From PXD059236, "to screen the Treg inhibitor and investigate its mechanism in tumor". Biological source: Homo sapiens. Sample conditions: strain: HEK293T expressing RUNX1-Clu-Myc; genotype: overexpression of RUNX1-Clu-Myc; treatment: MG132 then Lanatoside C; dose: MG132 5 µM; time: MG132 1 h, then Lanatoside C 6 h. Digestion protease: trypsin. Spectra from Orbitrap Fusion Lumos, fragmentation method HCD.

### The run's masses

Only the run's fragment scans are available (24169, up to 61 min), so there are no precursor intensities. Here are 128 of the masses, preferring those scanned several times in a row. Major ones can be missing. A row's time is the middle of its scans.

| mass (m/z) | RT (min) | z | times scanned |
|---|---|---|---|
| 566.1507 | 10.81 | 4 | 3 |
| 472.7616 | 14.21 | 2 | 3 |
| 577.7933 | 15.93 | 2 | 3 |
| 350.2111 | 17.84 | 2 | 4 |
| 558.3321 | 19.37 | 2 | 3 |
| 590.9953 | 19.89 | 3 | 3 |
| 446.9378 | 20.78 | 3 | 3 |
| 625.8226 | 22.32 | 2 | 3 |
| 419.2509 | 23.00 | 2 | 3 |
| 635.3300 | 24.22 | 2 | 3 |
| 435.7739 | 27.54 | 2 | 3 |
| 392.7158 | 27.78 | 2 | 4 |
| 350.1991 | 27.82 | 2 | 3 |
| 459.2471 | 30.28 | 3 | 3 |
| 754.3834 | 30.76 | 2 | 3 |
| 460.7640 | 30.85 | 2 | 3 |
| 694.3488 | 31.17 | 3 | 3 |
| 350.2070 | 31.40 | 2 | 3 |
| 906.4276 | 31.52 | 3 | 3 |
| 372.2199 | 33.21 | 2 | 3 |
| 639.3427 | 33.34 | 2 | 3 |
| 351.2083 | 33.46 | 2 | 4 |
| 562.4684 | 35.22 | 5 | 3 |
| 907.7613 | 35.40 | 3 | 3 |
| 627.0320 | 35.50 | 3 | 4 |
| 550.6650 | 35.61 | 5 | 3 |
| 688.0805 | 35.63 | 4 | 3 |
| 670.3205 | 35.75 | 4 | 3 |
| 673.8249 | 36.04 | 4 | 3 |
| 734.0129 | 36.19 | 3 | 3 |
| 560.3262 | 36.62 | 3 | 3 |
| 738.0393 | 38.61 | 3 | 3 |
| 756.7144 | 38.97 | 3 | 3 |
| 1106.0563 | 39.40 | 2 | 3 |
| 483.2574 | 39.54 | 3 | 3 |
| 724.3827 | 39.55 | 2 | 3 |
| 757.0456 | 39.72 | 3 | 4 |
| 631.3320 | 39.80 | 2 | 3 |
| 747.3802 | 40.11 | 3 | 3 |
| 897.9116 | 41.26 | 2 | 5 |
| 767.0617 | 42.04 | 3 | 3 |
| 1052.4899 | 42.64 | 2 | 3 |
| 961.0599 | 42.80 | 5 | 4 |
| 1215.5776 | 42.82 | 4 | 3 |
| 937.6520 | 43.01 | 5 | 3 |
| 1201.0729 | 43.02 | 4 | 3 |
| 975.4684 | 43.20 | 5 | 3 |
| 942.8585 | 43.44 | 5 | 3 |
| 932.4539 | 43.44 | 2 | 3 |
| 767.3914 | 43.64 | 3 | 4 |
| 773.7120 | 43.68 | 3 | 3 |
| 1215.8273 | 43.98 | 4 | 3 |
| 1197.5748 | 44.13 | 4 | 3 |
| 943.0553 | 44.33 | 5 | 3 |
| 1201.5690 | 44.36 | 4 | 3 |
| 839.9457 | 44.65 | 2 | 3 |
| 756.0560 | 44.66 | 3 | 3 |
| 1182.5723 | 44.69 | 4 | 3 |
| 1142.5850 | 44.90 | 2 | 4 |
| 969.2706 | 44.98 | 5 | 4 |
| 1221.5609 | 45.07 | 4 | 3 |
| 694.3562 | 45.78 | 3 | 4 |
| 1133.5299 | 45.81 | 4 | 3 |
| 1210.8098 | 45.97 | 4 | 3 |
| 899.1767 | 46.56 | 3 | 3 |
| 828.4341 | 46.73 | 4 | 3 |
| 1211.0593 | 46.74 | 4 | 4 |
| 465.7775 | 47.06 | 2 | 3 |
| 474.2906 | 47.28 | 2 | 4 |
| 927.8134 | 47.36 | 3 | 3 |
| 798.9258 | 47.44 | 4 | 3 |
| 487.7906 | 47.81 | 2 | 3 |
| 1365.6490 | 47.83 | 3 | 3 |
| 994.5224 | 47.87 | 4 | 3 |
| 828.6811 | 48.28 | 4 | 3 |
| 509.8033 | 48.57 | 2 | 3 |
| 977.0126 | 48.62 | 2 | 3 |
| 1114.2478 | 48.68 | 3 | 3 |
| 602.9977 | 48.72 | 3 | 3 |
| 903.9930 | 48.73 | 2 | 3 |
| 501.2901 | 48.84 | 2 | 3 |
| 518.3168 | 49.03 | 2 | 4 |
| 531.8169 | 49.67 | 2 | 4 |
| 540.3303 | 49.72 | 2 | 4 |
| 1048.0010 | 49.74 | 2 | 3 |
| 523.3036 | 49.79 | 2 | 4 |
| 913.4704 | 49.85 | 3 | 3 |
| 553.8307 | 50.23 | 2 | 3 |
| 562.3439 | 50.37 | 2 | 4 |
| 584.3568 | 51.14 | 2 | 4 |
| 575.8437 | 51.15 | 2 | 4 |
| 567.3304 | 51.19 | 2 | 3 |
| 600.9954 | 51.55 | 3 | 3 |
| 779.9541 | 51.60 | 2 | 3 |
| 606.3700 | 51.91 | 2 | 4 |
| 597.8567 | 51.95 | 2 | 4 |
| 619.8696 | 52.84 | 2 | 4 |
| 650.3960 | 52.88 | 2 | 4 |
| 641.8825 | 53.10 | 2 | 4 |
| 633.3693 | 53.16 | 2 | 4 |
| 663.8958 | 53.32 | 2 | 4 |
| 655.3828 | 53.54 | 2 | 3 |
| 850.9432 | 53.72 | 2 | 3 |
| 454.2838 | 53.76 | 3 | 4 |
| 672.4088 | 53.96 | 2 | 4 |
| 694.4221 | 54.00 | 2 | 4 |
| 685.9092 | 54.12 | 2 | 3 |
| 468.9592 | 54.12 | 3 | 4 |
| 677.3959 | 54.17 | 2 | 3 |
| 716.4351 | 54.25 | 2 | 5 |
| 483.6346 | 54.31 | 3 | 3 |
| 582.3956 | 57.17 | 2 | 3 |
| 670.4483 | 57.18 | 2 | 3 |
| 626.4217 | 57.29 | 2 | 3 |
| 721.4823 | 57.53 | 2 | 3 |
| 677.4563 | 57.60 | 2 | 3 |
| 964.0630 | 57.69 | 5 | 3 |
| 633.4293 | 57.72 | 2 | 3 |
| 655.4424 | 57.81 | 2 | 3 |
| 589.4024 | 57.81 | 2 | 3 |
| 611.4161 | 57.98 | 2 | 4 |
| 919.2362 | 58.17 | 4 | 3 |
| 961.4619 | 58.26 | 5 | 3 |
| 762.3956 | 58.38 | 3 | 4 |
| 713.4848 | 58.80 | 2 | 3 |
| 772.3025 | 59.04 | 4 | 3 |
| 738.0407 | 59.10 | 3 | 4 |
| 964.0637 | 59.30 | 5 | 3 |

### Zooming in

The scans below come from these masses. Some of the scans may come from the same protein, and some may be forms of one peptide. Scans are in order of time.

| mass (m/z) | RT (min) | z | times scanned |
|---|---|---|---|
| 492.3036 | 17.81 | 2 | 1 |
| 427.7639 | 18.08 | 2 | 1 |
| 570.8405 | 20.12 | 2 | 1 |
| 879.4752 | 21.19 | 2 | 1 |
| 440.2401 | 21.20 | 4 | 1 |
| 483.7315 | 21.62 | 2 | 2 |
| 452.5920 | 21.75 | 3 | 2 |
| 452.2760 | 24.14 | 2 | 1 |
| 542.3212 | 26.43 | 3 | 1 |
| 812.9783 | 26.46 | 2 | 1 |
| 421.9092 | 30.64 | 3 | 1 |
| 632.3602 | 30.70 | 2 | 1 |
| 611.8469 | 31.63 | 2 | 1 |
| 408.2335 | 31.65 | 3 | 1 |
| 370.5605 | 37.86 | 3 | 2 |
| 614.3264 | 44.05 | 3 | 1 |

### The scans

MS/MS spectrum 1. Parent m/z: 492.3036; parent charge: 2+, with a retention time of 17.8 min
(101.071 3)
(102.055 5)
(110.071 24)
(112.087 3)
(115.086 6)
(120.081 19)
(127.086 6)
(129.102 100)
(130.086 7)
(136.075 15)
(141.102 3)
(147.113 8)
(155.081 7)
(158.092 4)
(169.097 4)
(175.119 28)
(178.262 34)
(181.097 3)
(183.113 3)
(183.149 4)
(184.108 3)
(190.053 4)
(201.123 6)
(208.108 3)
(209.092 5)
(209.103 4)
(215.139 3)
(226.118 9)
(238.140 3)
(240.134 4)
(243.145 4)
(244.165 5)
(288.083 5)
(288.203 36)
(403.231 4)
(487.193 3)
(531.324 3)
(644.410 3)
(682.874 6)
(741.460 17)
Fragment assignments: 112.087: immonium R-NH3 | 158.092: y1-NH3 | 175.119: y1 | 226.118: b2-NH3 | 243.145: b2 | 288.203: y2 | 403.231: y3 | 531.324: y4 | 644.410: y5 | 741.460: y6
Ranking:
#1 KNPLKN[+0.9840]LR (prob. 0.99)
Protein: Large ribosomal subunit protein uL4 (RPL4, P36578)

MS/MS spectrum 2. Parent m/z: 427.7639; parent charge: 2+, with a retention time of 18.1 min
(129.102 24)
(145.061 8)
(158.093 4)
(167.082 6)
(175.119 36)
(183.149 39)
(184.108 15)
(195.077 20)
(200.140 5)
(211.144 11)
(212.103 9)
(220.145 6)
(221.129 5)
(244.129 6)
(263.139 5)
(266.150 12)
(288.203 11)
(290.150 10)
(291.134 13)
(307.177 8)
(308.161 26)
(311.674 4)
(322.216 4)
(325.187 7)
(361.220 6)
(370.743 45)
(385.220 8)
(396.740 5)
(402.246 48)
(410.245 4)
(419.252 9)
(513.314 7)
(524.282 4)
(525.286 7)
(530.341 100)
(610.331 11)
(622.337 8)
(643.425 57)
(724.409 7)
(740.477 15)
Relative to scan 1, this peptide measures about 129.08 Da lighter. Shared peaks include that scan's y1 and y2. Shifted by that mass: scan 1's y4 to 402.246 (y3 here).
Fragment assignments: 158.093: y1-NH3 | 175.119: y1 | 183.149: internal PL-CO | 184.108: a2 | 195.077: b2-NH3 | 211.144: internal PL | 212.103: b2 | 288.203: y2 | 307.177: b3-H2O | 308.161: b3-NH3 | 322.216: y5(2+) | 325.187: b3 | 370.743: y6(2+) | 385.220: y3-NH3 | 402.246: y3 | 419.252: parent-NH3(2+) | 513.314: y4-NH3 | 530.341: y4 | 643.425: y5 | 740.477: y6
Ranking:
#1 NPLKNLR (prob. 0.99)
Protein: Large ribosomal subunit protein uL4 (RPL4, P36578) (or a close relative)

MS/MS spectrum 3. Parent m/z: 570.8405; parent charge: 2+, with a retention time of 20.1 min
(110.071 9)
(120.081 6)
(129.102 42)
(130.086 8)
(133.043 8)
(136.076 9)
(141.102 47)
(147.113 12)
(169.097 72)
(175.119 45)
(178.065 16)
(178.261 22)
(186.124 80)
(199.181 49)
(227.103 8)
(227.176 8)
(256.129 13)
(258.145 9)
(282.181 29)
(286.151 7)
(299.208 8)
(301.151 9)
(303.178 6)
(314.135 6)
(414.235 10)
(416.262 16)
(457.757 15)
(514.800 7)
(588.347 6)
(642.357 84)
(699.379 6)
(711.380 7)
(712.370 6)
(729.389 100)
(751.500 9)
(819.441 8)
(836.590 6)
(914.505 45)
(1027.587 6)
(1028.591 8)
Fragment assignments: 175.119: y1 | 199.181: a2 | 227.103: internal PE | 227.176: b2 | 286.151: y2-NH3 | 299.208: internal LK[+57.0215] | 303.178: y2 | 314.135: internal SPE | 416.262: y3 | 457.757: y7(2+) | 642.357: y5 | 711.380: y6-H2O | 729.389: y6 | 914.505: y7 | 1027.587: y8
Ranking:
#1 ILK[+57.0215]SPEIQR (prob. 0.90)
Protein: Large ribosomal subunit protein uL4 (RPL4, P36578)

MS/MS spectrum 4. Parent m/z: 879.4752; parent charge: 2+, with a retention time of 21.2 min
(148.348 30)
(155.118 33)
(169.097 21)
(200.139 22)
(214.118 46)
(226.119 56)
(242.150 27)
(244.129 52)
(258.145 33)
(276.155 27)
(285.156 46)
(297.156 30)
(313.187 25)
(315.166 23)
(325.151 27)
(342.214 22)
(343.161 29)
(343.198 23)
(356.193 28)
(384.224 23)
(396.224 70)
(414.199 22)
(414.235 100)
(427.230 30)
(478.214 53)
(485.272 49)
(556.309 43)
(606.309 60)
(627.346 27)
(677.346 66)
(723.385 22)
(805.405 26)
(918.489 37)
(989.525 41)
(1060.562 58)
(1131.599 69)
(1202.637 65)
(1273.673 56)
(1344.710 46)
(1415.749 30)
Fragment assignments: 200.139: internal KA | 214.118: internal AAA | 242.150: internal LQ | 244.129: internal DK | 258.145: y2-H2O | 276.155: y2 | 285.156: internal AAAA | 313.187: internal ALQ | 315.166: internal DKA | 342.214: internal KAAA | 343.198: b3 | 384.224: internal AALQ | 396.224: b4-H2O | 414.235: b4 | 478.214: y4 | 485.272: b5 | 556.309: b6 | 606.309: y5 | 627.346: b7 | 677.346: y6 | 805.405: y7 | 918.489: y8 | 989.525: y9 | 1060.562: y10 | 1131.599: y11 | 1202.637: y12 | 1273.673: y13 | 1344.710: y14 | 1415.749: y15
Ranking:
#1 VDKAAAAAAALQAKSDEK (prob. 0.99)
Protein: Large ribosomal subunit protein uL4 (RPL4, P36578)

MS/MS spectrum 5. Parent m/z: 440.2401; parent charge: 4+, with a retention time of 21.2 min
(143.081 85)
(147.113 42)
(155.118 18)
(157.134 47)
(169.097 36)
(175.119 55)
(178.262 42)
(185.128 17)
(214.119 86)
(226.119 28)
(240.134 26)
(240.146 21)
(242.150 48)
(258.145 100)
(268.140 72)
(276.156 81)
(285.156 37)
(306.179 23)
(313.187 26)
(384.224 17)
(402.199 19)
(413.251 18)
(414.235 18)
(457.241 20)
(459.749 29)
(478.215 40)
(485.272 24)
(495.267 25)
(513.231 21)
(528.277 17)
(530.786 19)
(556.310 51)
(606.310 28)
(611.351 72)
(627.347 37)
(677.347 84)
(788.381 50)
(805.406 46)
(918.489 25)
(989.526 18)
The same neutral mass as scan 4, at another charge and at about the same time. Recurring here: scan 4's b7, y2, y4, y5, y6, y7, y8 and y9.
Fragment assignments: 143.081: internal AA | 147.113: y1 | 157.134: internal AL-CO | 185.128: internal AL | 214.119: internal AAA | 242.150: internal LQ | 258.145: y2-H2O | 276.156: y2 | 285.156: internal AAAA | 313.187: internal ALQ | 384.224: internal AALQ | 402.199: internal AKSD | 414.235: b4 | 459.749: y8(2+) | 478.215: y4 | 485.272: b5 | 495.267: y9(2+) | 530.786: y10(2+) | 556.310: b6 | 606.310: y5 | 627.347: b7 | 677.347: y6 | 788.381: y7-NH3 | 805.406: y7 | 918.489: y8 | 989.526: y9
Ranking:
#1 VDKAAAAAAALQAKSDEK (prob. 0.99)
Protein: Large ribosomal subunit protein uL4 (RPL4, P36578)

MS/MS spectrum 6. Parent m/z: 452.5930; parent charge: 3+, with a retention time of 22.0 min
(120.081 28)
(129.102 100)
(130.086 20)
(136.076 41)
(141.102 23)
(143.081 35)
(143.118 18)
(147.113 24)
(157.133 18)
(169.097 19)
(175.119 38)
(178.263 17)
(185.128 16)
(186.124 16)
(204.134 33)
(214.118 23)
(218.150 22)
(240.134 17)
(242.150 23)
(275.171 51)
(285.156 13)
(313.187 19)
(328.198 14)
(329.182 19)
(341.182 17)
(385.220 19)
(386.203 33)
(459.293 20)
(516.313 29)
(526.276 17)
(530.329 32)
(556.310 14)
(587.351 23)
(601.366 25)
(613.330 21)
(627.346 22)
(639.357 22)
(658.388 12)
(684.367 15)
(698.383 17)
Fragment assignments: no assignments
Ranking: none found

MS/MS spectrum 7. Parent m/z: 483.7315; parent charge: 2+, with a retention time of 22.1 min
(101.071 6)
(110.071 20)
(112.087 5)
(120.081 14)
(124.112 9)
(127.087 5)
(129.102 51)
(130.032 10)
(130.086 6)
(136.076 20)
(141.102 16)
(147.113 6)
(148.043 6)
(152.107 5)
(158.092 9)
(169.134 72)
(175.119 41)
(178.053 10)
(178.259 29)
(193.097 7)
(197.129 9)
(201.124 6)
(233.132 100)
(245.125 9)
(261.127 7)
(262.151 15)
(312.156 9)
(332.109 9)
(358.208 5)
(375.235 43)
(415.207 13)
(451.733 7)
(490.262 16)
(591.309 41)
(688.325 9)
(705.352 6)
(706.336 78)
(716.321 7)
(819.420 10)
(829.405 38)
Fragment assignments: 112.087: immonium R-NH3 | 158.092: y1-NH3 | 175.119: y1 | 197.129: b2-CH4SO | 201.124: internal LS | 233.132: a2 | 245.125: y2-NH3 | 261.127: b2 | 262.151: y2 | 312.156: b3-CH4SO | 332.109: internal N[+0.9840]TD | 358.208: y3-NH3 | 375.235: y3 | 451.733: parent-CH4SO(2+) | 490.262: y4 | 591.309: y5 | 688.325: y6-H2O | 706.336: y6 | 819.420: y7
Ranking:
#1 M[+15.9949]IN[+0.9840]TDLSR (prob. 0.99)
Protein: Large ribosomal subunit protein uL4 (RPL4, P36578)

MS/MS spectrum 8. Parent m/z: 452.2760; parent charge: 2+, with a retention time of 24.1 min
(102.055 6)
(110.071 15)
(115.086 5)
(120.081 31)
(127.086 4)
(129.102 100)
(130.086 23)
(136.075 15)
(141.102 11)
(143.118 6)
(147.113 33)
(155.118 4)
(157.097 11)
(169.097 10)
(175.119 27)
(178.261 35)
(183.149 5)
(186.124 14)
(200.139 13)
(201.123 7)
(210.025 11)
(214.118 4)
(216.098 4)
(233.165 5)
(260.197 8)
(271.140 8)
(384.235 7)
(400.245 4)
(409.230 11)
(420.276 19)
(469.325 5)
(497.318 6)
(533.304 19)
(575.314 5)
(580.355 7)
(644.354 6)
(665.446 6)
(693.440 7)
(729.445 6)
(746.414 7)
Fragment assignments: 129.102: y1-H2O | 130.086: y1-NH3 | 147.113: y1 | 200.139: a2 | 260.197: y2 | 384.235: b3 | 420.276: parent-CH4SO(2+) | 469.325: a4 | 497.318: b4 | 580.355: b5-CH4SO | 644.354: b5 | 693.440: b6-CH4SO
Ranking:
#1 NLRIM[+15.9949]LK (prob. 0.99)
Protein: Large ribosomal subunit protein uL4 (RPL4, P36578)

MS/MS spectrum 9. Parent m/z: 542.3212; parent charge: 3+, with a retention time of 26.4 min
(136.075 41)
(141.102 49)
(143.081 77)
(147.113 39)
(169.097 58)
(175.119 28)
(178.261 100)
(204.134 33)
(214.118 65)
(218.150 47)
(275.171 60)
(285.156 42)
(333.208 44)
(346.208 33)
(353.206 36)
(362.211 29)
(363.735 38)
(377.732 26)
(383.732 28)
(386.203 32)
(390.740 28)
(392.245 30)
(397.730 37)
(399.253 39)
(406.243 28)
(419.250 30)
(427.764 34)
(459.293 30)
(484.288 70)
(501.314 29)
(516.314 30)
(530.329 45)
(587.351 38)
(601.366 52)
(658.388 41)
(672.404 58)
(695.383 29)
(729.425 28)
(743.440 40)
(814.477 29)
Fragment assignments: 147.113: y1 | 214.118: internal AAA | 218.150: y2 | 285.156: internal AAAA | 346.208: y3 | 362.211: b6-NH3(2+) | 397.730: b7-NH3(2+) | 406.243: b7(2+) | 459.293: y4 | 484.288: b4 | 530.329: y5 | 601.366: y6 | 672.404: y7 | 743.440: y8 | 814.477: y9
Ranking:
#1 LRVDK[+57.0215]AAAAAAALQAK (prob. 0.70)
Protein: Large ribosomal subunit protein uL4 (RPL4, P36578), if the peptide is right

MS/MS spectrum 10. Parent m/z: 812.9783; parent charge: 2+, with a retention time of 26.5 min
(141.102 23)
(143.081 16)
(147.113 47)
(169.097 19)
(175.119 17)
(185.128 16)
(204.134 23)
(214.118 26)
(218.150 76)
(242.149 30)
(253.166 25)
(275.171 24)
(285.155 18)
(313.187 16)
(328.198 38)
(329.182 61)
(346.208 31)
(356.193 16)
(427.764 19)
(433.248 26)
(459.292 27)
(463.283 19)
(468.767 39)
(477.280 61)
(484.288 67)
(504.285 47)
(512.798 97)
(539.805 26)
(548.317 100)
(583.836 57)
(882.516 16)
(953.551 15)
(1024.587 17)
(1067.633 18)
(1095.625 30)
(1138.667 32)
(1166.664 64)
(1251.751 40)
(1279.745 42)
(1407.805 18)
Fragment assignments: 143.081: internal AA | 147.113: y1 | 185.128: internal AL | 214.118: internal AAA | 218.150: y2 | 242.149: internal LQ | 253.166: b2-NH3 | 285.155: internal AAAA | 313.187: internal ALQ | 328.198: y3-H2O | 329.182: y3-NH3 | 346.208: y3 | 433.248: b8-NH3(2+) | 459.292: y4 | 468.767: b9-NH3(2+) | 477.280: b9(2+) | 484.288: b4 | 504.285: b10-NH3(2+) | 512.798: b10(2+) | 539.805: b11-NH3(2+) | 548.317: b11(2+) | 583.836: b12(2+) | 882.516: b8 | 953.551: b9 | 1024.587: b10 | 1067.633: a11 | 1095.625: b11 | 1138.667: a12 | 1166.664: b12 | 1251.751: a13 | 1279.745: b13 | 1407.805: b14
Ranking:
#1 LRVDK[+57.0215]AAAAAAALQAK (prob. 0.70)
Protein: Large ribosomal subunit protein uL4 (RPL4, P36578), if the peptide is right

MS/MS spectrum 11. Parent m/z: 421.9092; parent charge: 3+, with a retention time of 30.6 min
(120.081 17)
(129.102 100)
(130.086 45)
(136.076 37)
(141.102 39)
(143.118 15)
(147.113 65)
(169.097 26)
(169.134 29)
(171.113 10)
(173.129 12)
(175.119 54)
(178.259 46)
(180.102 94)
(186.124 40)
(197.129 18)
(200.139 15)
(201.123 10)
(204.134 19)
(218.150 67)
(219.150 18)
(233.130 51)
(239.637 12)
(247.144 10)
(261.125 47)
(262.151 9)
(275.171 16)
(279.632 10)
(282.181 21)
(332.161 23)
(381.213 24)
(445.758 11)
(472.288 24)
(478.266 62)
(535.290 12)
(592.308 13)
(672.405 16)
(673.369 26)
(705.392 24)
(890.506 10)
Fragment assignments: 129.102: y1-H2O | 130.086: y1-NH3 | 136.076: immonium Y | 147.113: y1 | 197.129: b2-CH4SO | 200.139: y2-H2O | 201.123: y2-NH3 | 218.150: y2 | 233.130: a2 | 239.637: y4(2+) | 261.125: b2 | 332.161: internal PYA | 381.213: y3 | 445.758: y7(2+) | 478.266: y4 | 592.308: y5 | 672.405: b5 | 705.392: y6 | 890.506: y7
Ranking:
#1 IM[+15.9949]LK[+57.0215]LNPYAK (prob. 0.90)
Protein: Large ribosomal subunit protein uL4 (RPL4, P36578)

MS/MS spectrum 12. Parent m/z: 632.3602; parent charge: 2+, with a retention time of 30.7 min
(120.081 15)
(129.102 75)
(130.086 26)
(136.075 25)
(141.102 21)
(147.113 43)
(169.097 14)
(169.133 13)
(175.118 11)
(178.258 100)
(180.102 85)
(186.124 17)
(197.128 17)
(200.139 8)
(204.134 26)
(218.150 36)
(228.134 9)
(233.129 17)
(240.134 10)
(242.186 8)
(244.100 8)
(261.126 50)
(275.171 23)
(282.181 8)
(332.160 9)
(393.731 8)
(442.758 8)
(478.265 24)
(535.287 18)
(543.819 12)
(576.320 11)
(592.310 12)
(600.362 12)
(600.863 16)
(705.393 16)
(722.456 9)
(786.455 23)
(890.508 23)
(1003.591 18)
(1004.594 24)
Same neutral mass as scan 11, at another charge and at about the same time. The peaks in common include that scan's b2, y1, y2, y4, y5, y6 and y7.
Fragment assignments: 129.102: y1-H2O | 130.086: y1-NH3 | 136.075: immonium Y | 147.113: y1 | 197.128: b2-CH4SO | 200.139: y2-H2O | 218.150: y2 | 233.129: a2 | 261.126: b2 | 332.160: internal PYA | 393.731: b6(2+) | 478.265: y4 | 592.310: y5 | 600.362: parent-CH4SO(2+) | 600.863: parent-CH4SO(2+)+i | 705.393: y6 | 722.456: b6-CH4SO | 786.455: b6 | 890.508: y7 | 1003.591: y8
Ranking:
#1 IM[+15.9949]LK[+57.0215]LNPYAK (prob. 0.90)
Protein: Large ribosomal subunit protein uL4 (RPL4, P36578)

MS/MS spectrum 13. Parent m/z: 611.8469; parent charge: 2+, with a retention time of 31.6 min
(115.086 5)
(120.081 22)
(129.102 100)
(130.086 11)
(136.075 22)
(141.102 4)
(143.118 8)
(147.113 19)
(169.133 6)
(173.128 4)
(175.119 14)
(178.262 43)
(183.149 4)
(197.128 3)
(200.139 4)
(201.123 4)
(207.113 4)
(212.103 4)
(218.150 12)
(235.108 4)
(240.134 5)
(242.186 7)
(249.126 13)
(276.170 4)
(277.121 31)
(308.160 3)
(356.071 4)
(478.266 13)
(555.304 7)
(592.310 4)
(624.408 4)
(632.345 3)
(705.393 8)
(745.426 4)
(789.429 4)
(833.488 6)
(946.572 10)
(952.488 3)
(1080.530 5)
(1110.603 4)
Relative to scan 11, this peptide measures about 41.03 Da lighter. Shared peaks include scan 11's y1, y2, y4, y5 and y6.
Fragment assignments: 129.102: y1-H2O | 130.086: y1-NH3 | 136.075: immonium Y | 147.113: y1 | 200.139: y2-H2O | 201.123: y2-NH3 | 218.150: y2 | 249.126: a2 | 277.121: b2 | 478.266: y4 | 555.304: y9(2+) | 592.310: y5 | 705.393: y6 | 745.426: b6 | 833.488: y7 | 946.572: y8
Ranking:
#1 IM[+31.9898]LKLNPYAK (prob. 0.90)
Protein: Large ribosomal subunit protein uL4 (RPL4, P36578)

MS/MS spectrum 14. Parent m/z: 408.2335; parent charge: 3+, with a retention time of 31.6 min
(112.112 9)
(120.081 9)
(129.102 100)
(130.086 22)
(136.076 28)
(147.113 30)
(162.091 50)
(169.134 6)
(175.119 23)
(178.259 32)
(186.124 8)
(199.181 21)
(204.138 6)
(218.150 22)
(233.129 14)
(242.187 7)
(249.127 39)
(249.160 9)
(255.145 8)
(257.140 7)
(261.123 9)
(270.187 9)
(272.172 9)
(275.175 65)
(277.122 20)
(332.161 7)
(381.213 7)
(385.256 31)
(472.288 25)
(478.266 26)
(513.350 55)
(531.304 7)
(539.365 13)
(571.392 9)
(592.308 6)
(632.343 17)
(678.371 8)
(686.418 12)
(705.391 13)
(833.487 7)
Same neutral mass as scan 13, in a different charge state and at about the same time. The peaks in common include that scan's b2, y1, y2, y4, y5, y6 and y7.
Fragment assignments: 129.102: y1-H2O | 130.086: y1-NH3 | 136.076: immonium Y | 147.113: y1 | 218.150: y2 | 249.127: a2 | 277.122: b2 | 332.161: internal PYA | 381.213: y3 | 478.266: y4 | 592.308: y5 | 705.391: y6 | 833.487: y7
Ranking:
#1 IM[+31.9898]LKLNPYAK (prob. 0.85)
Protein: Large ribosomal subunit protein uL4 (RPL4, P36578)

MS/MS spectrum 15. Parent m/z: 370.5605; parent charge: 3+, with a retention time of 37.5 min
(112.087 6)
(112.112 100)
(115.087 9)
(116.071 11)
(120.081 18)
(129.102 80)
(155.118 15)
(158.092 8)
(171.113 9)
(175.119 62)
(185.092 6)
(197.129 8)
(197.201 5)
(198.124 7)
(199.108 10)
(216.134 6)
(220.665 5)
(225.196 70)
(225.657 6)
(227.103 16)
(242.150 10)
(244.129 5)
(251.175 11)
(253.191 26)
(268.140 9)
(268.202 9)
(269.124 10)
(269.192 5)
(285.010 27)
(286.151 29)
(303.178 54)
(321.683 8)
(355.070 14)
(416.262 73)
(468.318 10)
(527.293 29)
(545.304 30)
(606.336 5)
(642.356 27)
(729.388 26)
Relative to scan 3, the neutral mass is about 31.01 Da lighter. The peaks in common include scan 3's y1, y2, y3, y5 and y6.
Fragment assignments: 112.087: immonium R-NH3 | 112.112: a1 | 158.092: y1-NH3 | 175.119: y1 | 185.092: internal SP | 198.124: internal KS-H2O | 199.108: internal PE-CO | 216.134: internal KS | 225.196: a2 | 225.657: b4-H2O(2+) | 227.103: internal PE | 242.150: internal IQ | 253.191: b2 | 286.151: y2-NH3 | 303.178: y2 | 321.683: y5(2+) | 416.262: y3 | 468.318: b4 | 527.293: y4-H2O | 545.304: y4 | 642.356: y5 | 729.388: y6
Ranking:
#1 [+26.0157]-ILKSPEIQR (prob. 0.85)
Protein: Large ribosomal subunit protein uL4 (RPL4, P36578)

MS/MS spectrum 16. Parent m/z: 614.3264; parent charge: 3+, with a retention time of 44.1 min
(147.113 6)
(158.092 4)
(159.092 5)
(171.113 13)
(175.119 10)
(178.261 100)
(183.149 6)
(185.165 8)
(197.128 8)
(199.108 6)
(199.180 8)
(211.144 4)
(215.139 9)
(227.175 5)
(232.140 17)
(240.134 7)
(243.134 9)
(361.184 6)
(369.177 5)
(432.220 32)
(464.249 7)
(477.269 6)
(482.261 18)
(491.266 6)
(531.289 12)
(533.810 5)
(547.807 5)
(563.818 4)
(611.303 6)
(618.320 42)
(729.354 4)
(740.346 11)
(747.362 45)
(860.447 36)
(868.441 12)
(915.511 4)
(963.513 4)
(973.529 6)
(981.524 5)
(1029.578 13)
Fragment assignments: 158.092: y1-NH3 | 171.113: internal VA | 175.119: y1 | 197.128: a2 | 199.180: internal IL-CO | 215.139: internal LE-CO | 227.175: internal IL | 232.140: y2 | 243.134: internal LE | 361.184: y3 | 432.220: y4 | 464.249: b4-H2O | 482.261: b4 | 491.266: b8(2+) | 531.289: y5 | 547.807: b9(2+) | 611.303: b5 | 618.320: y6 | 729.354: y7-H2O | 740.346: b6 | 747.362: y7 | 860.447: y8 | 868.441: b7 | 963.513: b8-H2O | 973.529: y9 | 981.524: b8
Ranking:
#1 [-17.0265]-QLKEEEKILESVAEGR (prob. 0.99)
Protein: Probable ATP-dependent RNA helicase DDX41 (DDX41, Q9UJV9)

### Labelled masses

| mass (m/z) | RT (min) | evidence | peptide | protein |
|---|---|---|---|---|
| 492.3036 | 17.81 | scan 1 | KNPLKN[+0.9840]LR | RPL4 |
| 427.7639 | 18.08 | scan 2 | NPLKNLR | RPL4 (or a close relative) |
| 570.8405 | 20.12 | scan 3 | ILK[+57.0215]SPEIQR | RPL4 |
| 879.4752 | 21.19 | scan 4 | VDKAAAAAAALQAKSDEK | RPL4 |
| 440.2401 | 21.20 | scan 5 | VDKAAAAAAALQAKSDEK | RPL4 |
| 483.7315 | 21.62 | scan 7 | M[+15.9949]IN[+0.9840]TDLSR | RPL4 |
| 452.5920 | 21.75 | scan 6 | unlabelled | - |
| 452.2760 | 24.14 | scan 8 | NLRIM[+15.9949]LK | RPL4 |
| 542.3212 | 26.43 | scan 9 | LRVDK[+57.0215]AAAAAAALQAK (uncertain) | RPL4, if the peptide is right |
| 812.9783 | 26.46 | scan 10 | LRVDK[+57.0215]AAAAAAALQAK (uncertain) | RPL4, if the peptide is right |
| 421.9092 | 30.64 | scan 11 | IM[+15.9949]LK[+57.0215]LNPYAK | RPL4 |
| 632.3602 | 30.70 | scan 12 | IM[+15.9949]LK[+57.0215]LNPYAK | RPL4 |
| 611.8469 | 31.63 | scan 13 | IM[+31.9898]LKLNPYAK | RPL4 |
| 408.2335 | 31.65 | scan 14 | IM[+31.9898]LKLNPYAK | RPL4 |
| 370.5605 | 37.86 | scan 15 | [+26.0157]-ILKSPEIQR | RPL4 |
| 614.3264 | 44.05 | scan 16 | [-17.0265]-QLKEEEKILESVAEGR | DDX41 |

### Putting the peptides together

- Scans 1, 2, 3, 4, 5, 7, 8, 11, 12, 13, 14 and 15: 7 peptides of Large ribosomal subunit protein uL4 (RPL4, P36578). These scans cover residues 284-300, 316-333 and 351-368 of its 427 residues. 1 of the peptides could also come from a close relative. Scans 9 and 10 may belong here too.